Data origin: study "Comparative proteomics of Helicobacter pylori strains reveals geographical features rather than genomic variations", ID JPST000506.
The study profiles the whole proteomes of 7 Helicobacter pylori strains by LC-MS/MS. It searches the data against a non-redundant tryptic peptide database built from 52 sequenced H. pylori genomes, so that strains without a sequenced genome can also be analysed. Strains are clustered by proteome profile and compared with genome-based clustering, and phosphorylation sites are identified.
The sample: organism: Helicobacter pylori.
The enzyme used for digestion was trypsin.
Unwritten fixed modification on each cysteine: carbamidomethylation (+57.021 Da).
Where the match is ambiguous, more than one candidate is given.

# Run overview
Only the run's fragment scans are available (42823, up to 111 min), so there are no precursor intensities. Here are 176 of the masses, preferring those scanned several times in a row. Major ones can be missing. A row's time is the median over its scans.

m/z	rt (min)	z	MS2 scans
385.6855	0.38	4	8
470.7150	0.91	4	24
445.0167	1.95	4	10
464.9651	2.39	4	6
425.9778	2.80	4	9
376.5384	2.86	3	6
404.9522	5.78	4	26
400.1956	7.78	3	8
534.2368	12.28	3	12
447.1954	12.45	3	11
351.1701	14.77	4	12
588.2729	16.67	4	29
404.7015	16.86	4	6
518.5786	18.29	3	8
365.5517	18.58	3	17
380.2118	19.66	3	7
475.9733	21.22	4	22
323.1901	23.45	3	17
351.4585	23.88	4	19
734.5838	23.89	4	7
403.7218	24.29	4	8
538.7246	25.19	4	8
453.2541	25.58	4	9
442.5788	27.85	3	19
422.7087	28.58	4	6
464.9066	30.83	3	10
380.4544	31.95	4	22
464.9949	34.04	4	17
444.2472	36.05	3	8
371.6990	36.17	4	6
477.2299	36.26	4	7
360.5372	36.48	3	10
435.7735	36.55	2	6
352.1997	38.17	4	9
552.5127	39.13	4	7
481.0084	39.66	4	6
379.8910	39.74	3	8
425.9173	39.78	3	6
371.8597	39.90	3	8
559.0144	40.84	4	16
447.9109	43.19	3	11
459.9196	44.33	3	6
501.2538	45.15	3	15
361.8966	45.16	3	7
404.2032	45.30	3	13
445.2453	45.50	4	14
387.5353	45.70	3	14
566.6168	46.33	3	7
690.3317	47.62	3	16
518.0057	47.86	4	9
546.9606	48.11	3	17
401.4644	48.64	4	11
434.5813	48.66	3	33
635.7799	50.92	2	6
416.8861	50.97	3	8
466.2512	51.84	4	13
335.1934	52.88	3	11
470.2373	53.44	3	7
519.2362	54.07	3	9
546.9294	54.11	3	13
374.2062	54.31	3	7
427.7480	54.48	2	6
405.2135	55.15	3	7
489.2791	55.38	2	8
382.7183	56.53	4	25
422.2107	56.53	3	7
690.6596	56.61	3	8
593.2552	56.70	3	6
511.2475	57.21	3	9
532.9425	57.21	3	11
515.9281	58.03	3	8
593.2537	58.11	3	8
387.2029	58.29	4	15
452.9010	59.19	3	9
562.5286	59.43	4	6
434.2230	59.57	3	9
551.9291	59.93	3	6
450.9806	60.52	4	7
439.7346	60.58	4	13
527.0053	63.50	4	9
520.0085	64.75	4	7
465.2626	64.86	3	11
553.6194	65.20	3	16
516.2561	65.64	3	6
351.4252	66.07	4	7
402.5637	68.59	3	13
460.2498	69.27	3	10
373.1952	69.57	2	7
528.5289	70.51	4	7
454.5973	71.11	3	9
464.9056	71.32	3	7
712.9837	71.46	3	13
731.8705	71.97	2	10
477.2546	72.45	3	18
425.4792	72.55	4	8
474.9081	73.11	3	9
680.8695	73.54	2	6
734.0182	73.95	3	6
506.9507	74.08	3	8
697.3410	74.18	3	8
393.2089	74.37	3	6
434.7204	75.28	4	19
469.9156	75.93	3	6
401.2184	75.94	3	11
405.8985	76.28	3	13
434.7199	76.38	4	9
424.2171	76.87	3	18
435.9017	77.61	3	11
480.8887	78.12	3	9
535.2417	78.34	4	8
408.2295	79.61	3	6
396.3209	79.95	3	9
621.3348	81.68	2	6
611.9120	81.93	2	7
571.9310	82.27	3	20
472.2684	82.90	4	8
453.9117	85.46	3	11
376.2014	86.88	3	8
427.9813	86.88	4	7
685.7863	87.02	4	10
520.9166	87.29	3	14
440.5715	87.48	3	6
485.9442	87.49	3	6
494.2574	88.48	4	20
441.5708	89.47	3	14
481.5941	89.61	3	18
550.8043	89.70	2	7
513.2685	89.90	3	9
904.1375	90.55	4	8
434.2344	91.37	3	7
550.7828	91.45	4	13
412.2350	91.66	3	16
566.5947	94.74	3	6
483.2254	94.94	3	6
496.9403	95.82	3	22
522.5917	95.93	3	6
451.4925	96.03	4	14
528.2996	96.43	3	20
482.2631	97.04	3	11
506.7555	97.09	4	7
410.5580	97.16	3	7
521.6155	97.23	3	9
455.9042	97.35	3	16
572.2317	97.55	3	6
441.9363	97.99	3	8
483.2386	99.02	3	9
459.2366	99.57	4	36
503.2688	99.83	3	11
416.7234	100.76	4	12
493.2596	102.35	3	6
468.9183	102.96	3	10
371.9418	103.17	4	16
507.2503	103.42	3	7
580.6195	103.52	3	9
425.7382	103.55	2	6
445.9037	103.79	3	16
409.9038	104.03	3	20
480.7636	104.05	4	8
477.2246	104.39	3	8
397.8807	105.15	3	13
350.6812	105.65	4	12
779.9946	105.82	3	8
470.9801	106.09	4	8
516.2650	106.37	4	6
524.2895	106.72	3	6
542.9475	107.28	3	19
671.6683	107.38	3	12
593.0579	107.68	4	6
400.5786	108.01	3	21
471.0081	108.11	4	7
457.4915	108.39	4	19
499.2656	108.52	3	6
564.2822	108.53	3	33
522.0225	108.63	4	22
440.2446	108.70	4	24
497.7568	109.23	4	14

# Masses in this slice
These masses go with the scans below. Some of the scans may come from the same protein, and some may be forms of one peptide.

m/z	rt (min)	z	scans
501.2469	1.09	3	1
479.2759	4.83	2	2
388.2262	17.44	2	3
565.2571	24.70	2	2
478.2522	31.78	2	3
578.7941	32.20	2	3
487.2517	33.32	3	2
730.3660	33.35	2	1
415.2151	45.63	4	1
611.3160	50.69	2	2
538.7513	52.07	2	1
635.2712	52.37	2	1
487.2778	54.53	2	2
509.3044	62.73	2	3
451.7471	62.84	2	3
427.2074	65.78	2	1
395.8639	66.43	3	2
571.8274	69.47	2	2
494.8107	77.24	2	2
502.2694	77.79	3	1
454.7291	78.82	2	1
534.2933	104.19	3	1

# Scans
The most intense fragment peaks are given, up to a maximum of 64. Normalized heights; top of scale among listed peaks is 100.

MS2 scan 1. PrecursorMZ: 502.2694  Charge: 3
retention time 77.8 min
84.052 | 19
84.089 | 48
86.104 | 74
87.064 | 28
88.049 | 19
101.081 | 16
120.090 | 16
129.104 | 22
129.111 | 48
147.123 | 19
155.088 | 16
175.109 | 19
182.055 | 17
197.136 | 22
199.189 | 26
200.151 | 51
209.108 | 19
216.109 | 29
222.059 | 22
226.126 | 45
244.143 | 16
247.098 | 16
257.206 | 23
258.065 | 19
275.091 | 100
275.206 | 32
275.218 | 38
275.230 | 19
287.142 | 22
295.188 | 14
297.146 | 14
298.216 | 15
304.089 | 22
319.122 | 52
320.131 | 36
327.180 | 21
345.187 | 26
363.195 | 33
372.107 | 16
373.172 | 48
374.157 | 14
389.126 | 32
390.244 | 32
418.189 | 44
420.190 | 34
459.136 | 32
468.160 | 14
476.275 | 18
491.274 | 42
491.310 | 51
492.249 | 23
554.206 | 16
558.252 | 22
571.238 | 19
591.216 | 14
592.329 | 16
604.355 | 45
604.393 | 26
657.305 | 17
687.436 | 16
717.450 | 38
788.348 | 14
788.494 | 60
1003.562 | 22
Labelled peaks:
ion	m/z
y2	275.21
b3	389.13
y4	491.27
b5-H2O	571.24
y5	604.36
y6	717.45
b7	788.35
y7	788.49
y9	1003.56
Peptide call: NCNLSQALITDKK
Conf.: 99%
From: Septum site-determining protein MinD (BB468_01745, A0AB36S1R1)

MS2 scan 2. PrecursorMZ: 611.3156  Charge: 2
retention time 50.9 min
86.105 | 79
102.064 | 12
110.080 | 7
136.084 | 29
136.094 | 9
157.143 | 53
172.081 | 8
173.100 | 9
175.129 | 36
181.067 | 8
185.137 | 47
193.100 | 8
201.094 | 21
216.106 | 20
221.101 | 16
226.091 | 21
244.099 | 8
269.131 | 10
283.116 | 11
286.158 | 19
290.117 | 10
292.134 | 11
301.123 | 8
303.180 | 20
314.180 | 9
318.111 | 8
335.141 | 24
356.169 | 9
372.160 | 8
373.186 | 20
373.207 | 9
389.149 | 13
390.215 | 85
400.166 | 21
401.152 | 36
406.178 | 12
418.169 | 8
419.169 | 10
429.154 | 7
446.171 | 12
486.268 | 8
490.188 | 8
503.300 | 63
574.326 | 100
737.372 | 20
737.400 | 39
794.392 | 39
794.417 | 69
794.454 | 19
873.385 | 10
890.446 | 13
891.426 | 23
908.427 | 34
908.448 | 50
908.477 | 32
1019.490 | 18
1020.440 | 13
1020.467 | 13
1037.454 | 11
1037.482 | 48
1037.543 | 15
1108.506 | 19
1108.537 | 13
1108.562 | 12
Labelled peaks:
ion	m/z
y2	303.18
y3-NH3	373.19
y3	390.22
y4-NH3	486.27
y4	503.30
y5	574.33
y6	737.40
y7	794.42
y8-H2O	890.45
y8-NH3	891.43
y8	908.45
y9-H2O	1019.49
y9-NH3	1020.47
y9	1037.48
y10	1108.54
Peptide call: LAENGYAISQR
Conf.: 99%
From: Glutathione hydrolase proenzyme (BIZ48_07095, A0A1Q9JC25)

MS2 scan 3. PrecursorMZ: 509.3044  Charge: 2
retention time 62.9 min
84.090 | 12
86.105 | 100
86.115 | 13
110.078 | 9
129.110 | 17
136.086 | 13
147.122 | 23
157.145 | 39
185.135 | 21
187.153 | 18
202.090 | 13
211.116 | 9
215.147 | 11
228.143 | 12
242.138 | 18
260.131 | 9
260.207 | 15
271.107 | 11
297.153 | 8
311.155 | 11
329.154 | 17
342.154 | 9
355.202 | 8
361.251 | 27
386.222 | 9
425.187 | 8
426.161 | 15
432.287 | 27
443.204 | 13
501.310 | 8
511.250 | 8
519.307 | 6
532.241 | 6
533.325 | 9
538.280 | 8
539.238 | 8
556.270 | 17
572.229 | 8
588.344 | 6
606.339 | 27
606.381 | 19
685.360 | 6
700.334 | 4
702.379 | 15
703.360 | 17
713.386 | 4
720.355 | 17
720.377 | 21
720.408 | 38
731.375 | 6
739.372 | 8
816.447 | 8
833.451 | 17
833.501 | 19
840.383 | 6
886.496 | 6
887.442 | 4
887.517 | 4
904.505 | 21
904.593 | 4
Labelled peaks:
ion	m/z
y3	361.25
y4	432.29
y5-H2O	501.31
y5	519.31
y6-H2O	588.34
y6	606.34
y7-H2O	702.38
y7-NH3	703.36
y7	720.38
y8-NH3	816.45
y8	833.45
y9-H2O	886.50
y9	904.51
Peptide call: LAINSSATLK
Conf.: 99%
From: Glutamyl-tRNA reductase (hemA, A0A7K1NYX9)

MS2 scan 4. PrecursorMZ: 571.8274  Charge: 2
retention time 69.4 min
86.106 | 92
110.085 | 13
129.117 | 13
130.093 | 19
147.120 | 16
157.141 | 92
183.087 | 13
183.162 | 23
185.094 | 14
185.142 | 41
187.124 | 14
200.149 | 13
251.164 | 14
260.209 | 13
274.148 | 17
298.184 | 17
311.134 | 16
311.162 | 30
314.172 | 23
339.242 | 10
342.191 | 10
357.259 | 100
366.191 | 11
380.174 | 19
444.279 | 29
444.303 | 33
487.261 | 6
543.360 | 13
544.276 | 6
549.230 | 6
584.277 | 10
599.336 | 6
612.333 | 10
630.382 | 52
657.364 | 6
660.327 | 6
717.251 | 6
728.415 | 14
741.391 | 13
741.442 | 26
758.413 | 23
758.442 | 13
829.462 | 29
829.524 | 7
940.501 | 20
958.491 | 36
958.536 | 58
Labelled peaks:
ion	m/z
b3	314.17
y3-H2O	339.24
y4	444.28
y5	543.36
y6	630.38
y7	758.44
y8	829.46
y9-H2O	940.50
y9	958.54
Peptide call: AIEAQSVSPLK
Conf.: 99%
From: Outer membrane protein (BB432_00130, A0AAX0RKH7)

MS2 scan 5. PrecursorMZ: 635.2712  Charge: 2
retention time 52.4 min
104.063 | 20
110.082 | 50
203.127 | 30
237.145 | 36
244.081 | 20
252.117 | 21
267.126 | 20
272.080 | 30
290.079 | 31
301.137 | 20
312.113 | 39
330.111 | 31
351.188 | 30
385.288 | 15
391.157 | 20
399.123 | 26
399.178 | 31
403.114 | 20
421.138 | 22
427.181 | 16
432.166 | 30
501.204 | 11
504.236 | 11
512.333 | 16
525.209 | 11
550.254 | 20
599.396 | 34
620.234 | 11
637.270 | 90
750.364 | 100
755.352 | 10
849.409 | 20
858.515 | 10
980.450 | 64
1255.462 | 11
Labelled peaks:
ion	m/z
b2	290.08
b3-H2O	403.11
y3-NH3	432.17
y5-NH3	620.23
y5	637.27
y6	750.36
y7	849.41
y8	980.45
Peptide call: ECMVLSTCNR
Conf.: 90%
From: Glutamyl-tRNA reductase (hemA, A0A7K1NYX9)

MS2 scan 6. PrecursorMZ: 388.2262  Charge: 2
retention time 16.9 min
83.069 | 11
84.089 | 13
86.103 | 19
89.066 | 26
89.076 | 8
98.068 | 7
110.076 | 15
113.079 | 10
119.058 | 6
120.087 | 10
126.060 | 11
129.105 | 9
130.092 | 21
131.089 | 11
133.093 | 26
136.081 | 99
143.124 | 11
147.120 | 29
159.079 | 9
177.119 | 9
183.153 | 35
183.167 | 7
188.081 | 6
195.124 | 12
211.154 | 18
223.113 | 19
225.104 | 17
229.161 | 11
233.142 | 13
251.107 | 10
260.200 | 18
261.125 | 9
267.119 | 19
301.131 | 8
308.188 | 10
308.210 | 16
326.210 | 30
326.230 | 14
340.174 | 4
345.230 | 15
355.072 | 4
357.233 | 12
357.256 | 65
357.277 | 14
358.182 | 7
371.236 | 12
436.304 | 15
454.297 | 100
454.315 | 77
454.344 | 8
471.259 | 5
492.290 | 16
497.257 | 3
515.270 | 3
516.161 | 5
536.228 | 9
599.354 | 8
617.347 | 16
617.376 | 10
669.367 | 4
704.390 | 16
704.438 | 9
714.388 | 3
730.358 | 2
Labelled peaks:
ion	m/z
y1-H2O	129.11
b2	159.08
y2	260.20
y3	357.26
YPP internal	358.18
y4	454.32
y5	617.38
Peptide call: ASYPPIK
Conf.: 80%
From: Glutathione hydrolase proenzyme (BIZ48_07095, A0A1Q9JC25), if the peptide is right

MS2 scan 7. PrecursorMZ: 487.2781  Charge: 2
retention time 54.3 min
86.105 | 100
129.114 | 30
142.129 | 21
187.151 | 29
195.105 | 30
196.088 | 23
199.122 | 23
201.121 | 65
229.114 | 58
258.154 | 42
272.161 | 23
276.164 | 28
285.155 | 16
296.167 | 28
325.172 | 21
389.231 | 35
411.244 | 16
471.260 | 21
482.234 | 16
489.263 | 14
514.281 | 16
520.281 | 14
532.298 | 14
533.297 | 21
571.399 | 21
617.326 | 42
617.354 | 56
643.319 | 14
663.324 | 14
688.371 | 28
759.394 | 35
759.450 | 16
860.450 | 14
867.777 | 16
Labelled peaks:
ion	m/z
y3	389.23
y4	520.28
y5	617.33
y6	688.37
y7	759.39
y8	860.45
Peptide call: ITAAPMIEK
Conf.: 90%
From: Holliday junction branch migration complex subunit RuvB (ruvB, Q9ZM57)

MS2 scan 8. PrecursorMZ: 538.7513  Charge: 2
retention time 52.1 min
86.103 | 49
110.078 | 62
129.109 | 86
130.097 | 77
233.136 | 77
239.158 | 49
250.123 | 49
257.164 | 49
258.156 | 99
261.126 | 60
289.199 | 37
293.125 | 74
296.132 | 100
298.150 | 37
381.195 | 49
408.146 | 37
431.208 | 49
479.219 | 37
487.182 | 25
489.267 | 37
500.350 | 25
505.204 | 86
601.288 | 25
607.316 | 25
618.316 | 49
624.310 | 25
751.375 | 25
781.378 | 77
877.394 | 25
Labelled peaks:
ion	m/z
y7-NH3++	431.21
y4	489.27
y5-NH3	601.29
y5	618.32
y6	781.38
Peptide call: [-17.0265]-QSPYEDVQK
Conf.: 90%
From: NADH-quinone oxidoreductase (B0X64_04090, A0A3N5CQW8)

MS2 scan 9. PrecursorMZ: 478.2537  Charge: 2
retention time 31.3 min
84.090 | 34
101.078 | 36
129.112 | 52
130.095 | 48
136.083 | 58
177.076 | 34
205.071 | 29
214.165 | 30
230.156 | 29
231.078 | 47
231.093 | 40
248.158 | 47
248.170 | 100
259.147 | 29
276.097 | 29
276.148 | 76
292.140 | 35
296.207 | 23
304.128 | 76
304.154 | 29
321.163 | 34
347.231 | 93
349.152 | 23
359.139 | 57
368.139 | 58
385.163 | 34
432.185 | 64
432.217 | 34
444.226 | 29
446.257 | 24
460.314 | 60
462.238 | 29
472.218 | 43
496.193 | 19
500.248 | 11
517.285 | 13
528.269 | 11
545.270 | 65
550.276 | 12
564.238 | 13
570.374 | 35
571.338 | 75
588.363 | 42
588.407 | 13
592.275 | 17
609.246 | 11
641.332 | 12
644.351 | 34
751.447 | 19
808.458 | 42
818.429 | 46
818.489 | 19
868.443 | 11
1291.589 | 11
Labelled peaks:
ion	m/z
y2	248.16
b3-CH4SO	304.13
y3	347.23
y4	460.31
b4	496.19
b5-CH4SO	545.27
y5-NH3	571.34
y5	588.36
y6	751.45
y7	808.46
Peptide call: M[+15.9949]GYQIVTK
Conf.: 99%
From: Glutathione hydrolase proenzyme (BIZ48_07095, A0A1Q9JC25)

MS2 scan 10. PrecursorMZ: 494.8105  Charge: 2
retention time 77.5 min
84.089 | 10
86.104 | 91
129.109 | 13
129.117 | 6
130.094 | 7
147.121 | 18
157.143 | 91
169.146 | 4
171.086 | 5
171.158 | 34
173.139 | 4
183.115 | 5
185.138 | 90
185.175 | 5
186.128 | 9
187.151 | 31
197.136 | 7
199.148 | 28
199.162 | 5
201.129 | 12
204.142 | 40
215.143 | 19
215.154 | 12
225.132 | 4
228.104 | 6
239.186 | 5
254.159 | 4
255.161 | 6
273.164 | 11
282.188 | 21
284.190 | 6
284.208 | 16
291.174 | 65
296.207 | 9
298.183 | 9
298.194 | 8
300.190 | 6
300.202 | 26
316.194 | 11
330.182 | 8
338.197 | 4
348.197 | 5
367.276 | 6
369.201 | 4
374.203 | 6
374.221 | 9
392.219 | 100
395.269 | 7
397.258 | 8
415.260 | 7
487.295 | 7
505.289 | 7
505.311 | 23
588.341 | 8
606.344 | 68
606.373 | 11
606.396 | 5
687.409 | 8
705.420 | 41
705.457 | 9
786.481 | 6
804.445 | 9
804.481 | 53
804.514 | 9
Labelled peaks:
ion	m/z
VVT internal	300.19
y4-H2O	374.20
y4	392.22
y5-H2O	487.30
y5	505.29
y6-H2O	588.34
y6	606.34
y7-H2O	687.41
y7	705.42
y8-H2O	786.48
y8	804.48
Peptide call: AIVVTITSGK
Conf.: 99%
From: Septum site-determining protein MinD (BB468_01745, A0AB36S1R1)

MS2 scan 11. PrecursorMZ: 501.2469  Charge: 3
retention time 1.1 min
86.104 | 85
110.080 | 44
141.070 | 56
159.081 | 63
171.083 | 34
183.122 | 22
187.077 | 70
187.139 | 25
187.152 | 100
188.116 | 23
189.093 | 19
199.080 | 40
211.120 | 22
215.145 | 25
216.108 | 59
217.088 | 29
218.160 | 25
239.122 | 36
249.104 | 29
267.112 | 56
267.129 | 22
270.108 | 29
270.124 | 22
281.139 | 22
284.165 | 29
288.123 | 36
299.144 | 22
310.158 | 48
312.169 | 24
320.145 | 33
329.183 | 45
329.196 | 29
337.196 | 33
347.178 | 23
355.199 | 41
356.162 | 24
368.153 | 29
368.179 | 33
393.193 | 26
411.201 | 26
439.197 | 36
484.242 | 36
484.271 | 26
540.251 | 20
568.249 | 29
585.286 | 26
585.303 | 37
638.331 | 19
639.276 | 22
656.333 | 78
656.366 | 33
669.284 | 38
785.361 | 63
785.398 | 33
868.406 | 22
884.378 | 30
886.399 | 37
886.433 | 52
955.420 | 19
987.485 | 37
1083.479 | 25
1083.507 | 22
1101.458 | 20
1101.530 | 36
Labelled peaks:
ion	m/z
b3-H2O	270.11
b3	288.12
y3-H2O	329.18
y7++	393.19
y5	585.30
y6-H2O	638.33
y6	656.33
y7	785.40
y8-H2O	868.41
y8	886.43
y9	987.49
y10-H2O	1083.51
y10	1101.53
Peptide call: ADTINTTEATHEAK
Conf.: 99%
From: Cag pathogenicity island protein (cag1, A5JGK2)

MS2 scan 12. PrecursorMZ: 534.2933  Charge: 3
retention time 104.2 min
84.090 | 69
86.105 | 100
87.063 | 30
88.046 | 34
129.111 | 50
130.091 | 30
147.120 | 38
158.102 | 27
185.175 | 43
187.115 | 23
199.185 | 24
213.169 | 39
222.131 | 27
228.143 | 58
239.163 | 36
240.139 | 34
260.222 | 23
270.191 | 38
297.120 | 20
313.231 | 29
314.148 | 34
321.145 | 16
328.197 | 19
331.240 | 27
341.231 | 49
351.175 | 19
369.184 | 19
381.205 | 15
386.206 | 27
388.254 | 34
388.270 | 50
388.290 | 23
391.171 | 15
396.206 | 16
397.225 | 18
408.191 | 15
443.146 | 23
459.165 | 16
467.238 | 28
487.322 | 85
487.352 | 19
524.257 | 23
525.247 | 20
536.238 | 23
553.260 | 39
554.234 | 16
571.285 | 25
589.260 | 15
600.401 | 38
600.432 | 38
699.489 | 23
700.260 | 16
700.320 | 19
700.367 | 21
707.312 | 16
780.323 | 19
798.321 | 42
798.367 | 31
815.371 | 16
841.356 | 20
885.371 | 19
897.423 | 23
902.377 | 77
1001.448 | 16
Labelled peaks:
ion	m/z
b3-NH3	297.12
b3	314.15
AQK internal	328.20
y3	331.24
y4	388.25
y5	487.32
b5	571.29
y6	600.40
y7	699.49
b6	700.32
b8-NH3	885.37
b8	902.38
b9	1001.45
Peptide call: NAQKEESDVLVGAIK
Conf.: 99%
From: Glutamyl-tRNA reductase (hemA, A0A7K1NYX9)

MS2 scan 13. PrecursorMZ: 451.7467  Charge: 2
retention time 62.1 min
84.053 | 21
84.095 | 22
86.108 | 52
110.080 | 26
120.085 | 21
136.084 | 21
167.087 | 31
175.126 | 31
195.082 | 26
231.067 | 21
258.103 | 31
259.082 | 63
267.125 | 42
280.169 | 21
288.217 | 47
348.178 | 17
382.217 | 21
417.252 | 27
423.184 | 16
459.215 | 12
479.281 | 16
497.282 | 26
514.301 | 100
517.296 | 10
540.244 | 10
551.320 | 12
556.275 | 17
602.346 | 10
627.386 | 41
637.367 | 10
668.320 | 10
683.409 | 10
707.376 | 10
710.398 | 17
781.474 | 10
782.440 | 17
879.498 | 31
Labelled peaks:
ion	m/z
y3	417.25
y4-NH3	497.28
y4	514.30
y5	627.39
Peptide call: QM[+15.9949]LPEIR
Conf.: 90%
From: Outer membrane protein (BB432_00130, A0AAX0RKH7)

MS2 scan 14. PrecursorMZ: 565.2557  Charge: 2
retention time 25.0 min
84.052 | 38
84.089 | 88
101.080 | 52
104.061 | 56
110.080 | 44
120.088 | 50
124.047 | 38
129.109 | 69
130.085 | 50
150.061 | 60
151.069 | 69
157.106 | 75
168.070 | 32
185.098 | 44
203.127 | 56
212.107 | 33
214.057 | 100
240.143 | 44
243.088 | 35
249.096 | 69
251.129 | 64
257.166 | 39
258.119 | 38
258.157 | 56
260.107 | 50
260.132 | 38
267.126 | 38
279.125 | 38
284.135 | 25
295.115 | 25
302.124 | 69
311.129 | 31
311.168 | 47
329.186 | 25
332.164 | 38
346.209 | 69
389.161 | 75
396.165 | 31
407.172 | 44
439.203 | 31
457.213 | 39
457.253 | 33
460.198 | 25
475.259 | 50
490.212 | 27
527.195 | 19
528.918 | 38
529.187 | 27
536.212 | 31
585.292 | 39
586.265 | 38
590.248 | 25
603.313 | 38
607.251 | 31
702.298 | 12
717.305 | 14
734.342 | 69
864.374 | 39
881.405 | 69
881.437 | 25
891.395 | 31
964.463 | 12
Labelled peaks:
ion	m/z
y1-NH3	130.09
y3-NH3	329.19
y3	346.21
b3	396.17
y4	475.26
b4	527.20
y5-H2O	585.29
y5	603.31
y6	734.34
y7	881.41
y8-CH4SO	964.46
Peptide call: TM[+15.9949]FMQEAQK
Conf.: 99%
From: Outer membrane protein (BB432_00130, A0AAX0RKH7)

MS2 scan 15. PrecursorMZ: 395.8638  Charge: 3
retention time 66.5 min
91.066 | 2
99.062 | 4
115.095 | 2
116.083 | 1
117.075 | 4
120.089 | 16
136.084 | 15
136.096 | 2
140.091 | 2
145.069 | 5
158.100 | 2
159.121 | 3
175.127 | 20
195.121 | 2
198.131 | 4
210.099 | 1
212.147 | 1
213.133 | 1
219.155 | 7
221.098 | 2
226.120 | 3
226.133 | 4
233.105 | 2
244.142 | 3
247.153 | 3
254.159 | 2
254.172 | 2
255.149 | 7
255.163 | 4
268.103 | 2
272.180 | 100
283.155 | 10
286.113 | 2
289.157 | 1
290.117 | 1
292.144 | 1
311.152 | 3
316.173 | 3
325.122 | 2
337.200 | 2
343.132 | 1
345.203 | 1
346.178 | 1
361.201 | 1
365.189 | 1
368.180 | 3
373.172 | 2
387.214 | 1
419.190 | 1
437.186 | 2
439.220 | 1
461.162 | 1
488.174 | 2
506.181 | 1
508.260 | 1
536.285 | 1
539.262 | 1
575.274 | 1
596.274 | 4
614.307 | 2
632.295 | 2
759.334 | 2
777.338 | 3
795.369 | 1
Labelled peaks:
ion	m/z
b3-H2O	226.12
y2-NH3	255.15
y5	575.27
y6	632.30
y7-H2O	777.34
y7	795.37
Peptide call: GSVFYGSTDPR
Conf.: 90%
From: Glutathione hydrolase proenzyme (BIZ48_07095, A0A1Q9JC25)

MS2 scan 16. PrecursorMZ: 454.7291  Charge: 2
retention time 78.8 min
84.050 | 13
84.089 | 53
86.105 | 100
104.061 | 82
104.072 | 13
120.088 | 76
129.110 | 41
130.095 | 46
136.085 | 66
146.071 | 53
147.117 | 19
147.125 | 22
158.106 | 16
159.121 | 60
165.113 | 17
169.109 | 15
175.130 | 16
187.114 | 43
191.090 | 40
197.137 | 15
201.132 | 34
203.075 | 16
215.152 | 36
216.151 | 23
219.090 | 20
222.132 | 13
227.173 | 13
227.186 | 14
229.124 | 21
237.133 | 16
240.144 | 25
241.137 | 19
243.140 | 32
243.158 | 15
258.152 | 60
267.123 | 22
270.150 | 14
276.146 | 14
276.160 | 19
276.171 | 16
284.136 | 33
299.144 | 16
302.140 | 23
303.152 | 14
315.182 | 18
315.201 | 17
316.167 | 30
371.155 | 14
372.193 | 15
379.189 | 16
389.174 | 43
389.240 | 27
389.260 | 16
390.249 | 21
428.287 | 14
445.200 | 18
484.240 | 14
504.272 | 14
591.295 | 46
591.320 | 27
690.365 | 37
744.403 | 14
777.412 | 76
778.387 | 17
Labelled peaks:
ion	m/z
y2	276.16
y3	389.24
y4	504.27
y5	591.30
y6	690.37
y7	777.41
Peptide call: MSVSDLEK
Conf.: 90%
From: Glutamyl-tRNA reductase (hemA, A0A7K1NYX9)

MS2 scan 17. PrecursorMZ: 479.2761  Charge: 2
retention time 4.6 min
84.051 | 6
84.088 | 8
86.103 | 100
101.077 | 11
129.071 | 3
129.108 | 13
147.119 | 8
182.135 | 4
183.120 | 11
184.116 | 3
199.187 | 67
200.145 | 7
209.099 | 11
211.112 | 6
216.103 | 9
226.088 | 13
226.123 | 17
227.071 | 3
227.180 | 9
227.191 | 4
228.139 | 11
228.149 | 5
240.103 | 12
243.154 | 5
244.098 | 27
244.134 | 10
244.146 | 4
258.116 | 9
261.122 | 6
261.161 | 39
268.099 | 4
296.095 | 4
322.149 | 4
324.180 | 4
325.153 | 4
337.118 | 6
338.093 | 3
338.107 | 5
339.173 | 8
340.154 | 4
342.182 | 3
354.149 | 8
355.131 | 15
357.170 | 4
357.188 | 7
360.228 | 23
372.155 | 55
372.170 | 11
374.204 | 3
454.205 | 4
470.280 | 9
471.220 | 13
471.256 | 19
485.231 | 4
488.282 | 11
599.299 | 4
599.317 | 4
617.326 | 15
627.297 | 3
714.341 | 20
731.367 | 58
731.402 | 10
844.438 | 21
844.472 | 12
Labelled peaks:
ion	m/z
b2	227.18
y6-H2O++	357.19
y3	360.23
NEQV internal	471.22
y4-NH3	471.26
y4	488.28
y5-H2O	599.32
y5	617.33
y6-NH3	714.34
y6	731.37
y7	844.44
Peptide call: LLNEQVNK
Conf.: 99%
From: Ferritin (BB432_03025, A0A0J8H1R0)

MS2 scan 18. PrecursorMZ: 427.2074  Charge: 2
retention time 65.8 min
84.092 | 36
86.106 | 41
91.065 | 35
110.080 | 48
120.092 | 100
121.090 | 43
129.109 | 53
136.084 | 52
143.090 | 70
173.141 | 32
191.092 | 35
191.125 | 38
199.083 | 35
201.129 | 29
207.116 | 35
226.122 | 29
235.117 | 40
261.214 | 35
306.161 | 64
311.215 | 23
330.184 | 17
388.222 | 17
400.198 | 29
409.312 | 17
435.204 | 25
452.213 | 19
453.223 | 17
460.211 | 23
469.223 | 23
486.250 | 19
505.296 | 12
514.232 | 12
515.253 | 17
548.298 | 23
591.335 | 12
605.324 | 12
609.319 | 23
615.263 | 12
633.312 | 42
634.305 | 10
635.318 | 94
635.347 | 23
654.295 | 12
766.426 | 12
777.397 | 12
Labelled peaks:
ion	m/z
y2	306.16
y3	435.20
y5	635.32
Peptide call: SMSLEMR
Conf.: 90%
From: Glutamyl-tRNA reductase (hemA, A0A7K1NYX9)

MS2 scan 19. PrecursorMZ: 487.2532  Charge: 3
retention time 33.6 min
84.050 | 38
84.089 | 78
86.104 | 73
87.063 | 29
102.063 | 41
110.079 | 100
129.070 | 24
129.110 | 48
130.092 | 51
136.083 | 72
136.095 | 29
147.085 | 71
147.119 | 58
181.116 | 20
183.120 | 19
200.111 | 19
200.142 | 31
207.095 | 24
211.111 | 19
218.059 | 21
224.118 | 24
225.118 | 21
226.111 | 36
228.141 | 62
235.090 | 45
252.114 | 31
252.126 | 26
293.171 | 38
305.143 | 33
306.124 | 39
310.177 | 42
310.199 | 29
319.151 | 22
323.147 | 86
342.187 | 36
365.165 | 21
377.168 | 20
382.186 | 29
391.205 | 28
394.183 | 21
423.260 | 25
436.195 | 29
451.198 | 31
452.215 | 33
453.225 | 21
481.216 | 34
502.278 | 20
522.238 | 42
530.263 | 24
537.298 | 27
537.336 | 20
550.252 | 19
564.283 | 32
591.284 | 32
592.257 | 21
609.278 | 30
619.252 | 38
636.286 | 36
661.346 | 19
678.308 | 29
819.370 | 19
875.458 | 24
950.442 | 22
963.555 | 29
Labelled peaks:
ion	m/z
y2	310.18
y3	423.26
y4	537.30
b7-H2O	678.31
y7-NH3	875.46
Peptide call: SSANHAQNLNLYK
Conf.: 90%
From: Glutamyl-tRNA reductase (hemA, A0A7K1NYX9)

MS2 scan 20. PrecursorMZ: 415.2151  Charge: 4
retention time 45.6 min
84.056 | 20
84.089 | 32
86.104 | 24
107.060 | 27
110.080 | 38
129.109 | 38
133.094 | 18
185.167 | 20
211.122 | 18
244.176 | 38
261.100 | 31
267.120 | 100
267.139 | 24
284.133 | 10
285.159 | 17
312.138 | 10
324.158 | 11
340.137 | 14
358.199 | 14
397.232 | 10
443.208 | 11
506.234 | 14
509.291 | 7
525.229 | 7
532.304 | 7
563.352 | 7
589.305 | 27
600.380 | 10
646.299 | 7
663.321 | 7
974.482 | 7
Labelled peaks: none
Peptide call: unassigned

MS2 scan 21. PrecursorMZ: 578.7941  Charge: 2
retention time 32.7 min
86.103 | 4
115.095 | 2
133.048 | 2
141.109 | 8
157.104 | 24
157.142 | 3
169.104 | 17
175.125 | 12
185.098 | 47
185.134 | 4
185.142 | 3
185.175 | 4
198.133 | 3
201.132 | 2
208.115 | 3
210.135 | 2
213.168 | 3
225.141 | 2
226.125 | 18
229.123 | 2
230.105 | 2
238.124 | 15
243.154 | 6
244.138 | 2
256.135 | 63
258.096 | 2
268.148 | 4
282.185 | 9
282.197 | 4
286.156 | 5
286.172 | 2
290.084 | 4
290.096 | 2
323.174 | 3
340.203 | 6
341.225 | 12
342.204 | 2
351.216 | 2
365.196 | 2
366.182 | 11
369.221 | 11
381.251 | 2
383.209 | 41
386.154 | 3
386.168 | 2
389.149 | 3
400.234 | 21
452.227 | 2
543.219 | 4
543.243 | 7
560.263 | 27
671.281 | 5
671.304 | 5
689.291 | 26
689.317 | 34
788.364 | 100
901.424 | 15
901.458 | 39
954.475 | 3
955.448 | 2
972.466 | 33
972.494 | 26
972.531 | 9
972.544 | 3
Labelled peaks:
ion	m/z
y2-NH3	286.16
EC internal	290.08
LVE internal	342.20
PALV internal	381.25
y3-NH3	383.21
VEC internal	389.15
y3	400.23
y4-NH3	543.24
y4	560.26
y5-H2O	671.30
y5	689.29
y6	788.36
y7	901.46
y8-H2O	954.48
y8-NH3	955.45
y8	972.49
Peptide call: SPALVECPQR
Conf.: 99%
From: Small ribosomal subunit protein uS12 (rpsL, P0A0X4)

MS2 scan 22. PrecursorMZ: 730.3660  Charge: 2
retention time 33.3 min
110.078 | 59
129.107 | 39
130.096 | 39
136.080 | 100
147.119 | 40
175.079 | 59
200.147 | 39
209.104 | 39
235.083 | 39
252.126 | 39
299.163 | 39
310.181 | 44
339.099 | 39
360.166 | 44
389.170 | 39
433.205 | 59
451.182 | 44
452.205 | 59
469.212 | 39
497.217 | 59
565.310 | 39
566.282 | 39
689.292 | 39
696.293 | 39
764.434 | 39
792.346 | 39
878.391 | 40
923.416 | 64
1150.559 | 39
Labelled peaks:
ion	m/z
y2	310.18
b5	497.22
b7	696.29
y6	764.43
b8-H2O	792.35
b9	923.42
b11	1150.56
Peptide call: SSANHAQNLNLYK
Conf.: 90%
From: Glutamyl-tRNA reductase (hemA, A0A7K1NYX9)

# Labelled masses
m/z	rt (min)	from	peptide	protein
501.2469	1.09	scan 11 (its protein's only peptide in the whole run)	ADTINTTEATHEAK	cag1 (rests on one peptide)
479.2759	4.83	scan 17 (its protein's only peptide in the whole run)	LLNEQVNK	Ferritin (A0A0J8H1R0) (rests on one peptide)
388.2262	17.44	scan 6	ASYPPIK (uncertain)	Glutathione hydrolase proenzyme (A0A1Q9JC25), if the peptide is right
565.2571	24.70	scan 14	TM[+15.9949]FMQEAQK	Outer membrane protein (A0AAX0RKH7)
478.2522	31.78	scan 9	M[+15.9949]GYQIVTK	Glutathione hydrolase proenzyme (A0A1Q9JC25)
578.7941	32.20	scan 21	SPALVECPQR	rpsL
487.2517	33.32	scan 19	SSANHAQNLNLYK	hemA
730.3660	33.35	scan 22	SSANHAQNLNLYK	hemA
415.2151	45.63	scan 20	unknown	-
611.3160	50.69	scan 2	LAENGYAISQR	Glutathione hydrolase proenzyme (A0A1Q9JC25)
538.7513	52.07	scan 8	[-17.0265]-QSPYEDVQK	NADH-quinone oxidoreductase (A0A3N5CQW8)
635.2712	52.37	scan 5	ECMVLSTCNR	hemA
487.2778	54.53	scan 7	ITAAPMIEK	ruvB
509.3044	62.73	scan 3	LAINSSATLK	hemA
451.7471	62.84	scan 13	QM[+15.9949]LPEIR	Outer membrane protein (A0AAX0RKH7)
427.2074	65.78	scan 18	SMSLEMR	hemA
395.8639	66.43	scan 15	GSVFYGSTDPR	Glutathione hydrolase proenzyme (A0A1Q9JC25)
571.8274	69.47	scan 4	AIEAQSVSPLK	Outer membrane protein (A0AAX0RKH7)
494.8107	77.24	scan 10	AIVVTITSGK	Septum site-determining protein MinD (A0AB36S1R1)
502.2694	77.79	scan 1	NCNLSQALITDKK	Septum site-determining protein MinD (A0AB36S1R1)
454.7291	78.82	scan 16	MSVSDLEK	hemA
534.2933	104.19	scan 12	NAQKEESDVLVGAIK	hemA

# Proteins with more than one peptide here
- Scans 1 and 10: 2 peptides of Septum site-determining protein MinD (BB468_01745, A0AB36S1R1). These scans cover residues 2-11 and 67-79 of its 268 residues.
- Scans 2, 9 and 15: 3 peptides of Glutathione hydrolase proenzyme (BIZ48_07095, A0A1Q9JC25). These scans cover residues 165-175, 530-537 and 554-564 of its 567 residues. Scan 6 may belong here too.
- Scans 3, 5, 12, 16, 18, 19 and 22: 6 peptides of Glutamyl-tRNA reductase (hemA, A0A7K1NYX9). These scans cover residues 19-25, 28-37, 52-61, 91-98, 409-423 and 431-443 of its 449 residues.
- Scans 4, 13 and 14: 3 peptides of Outer membrane protein (BB432_00130, A0AAX0RKH7). These scans cover residues 29-35, 99-107 and 214-224 of its 225 residues.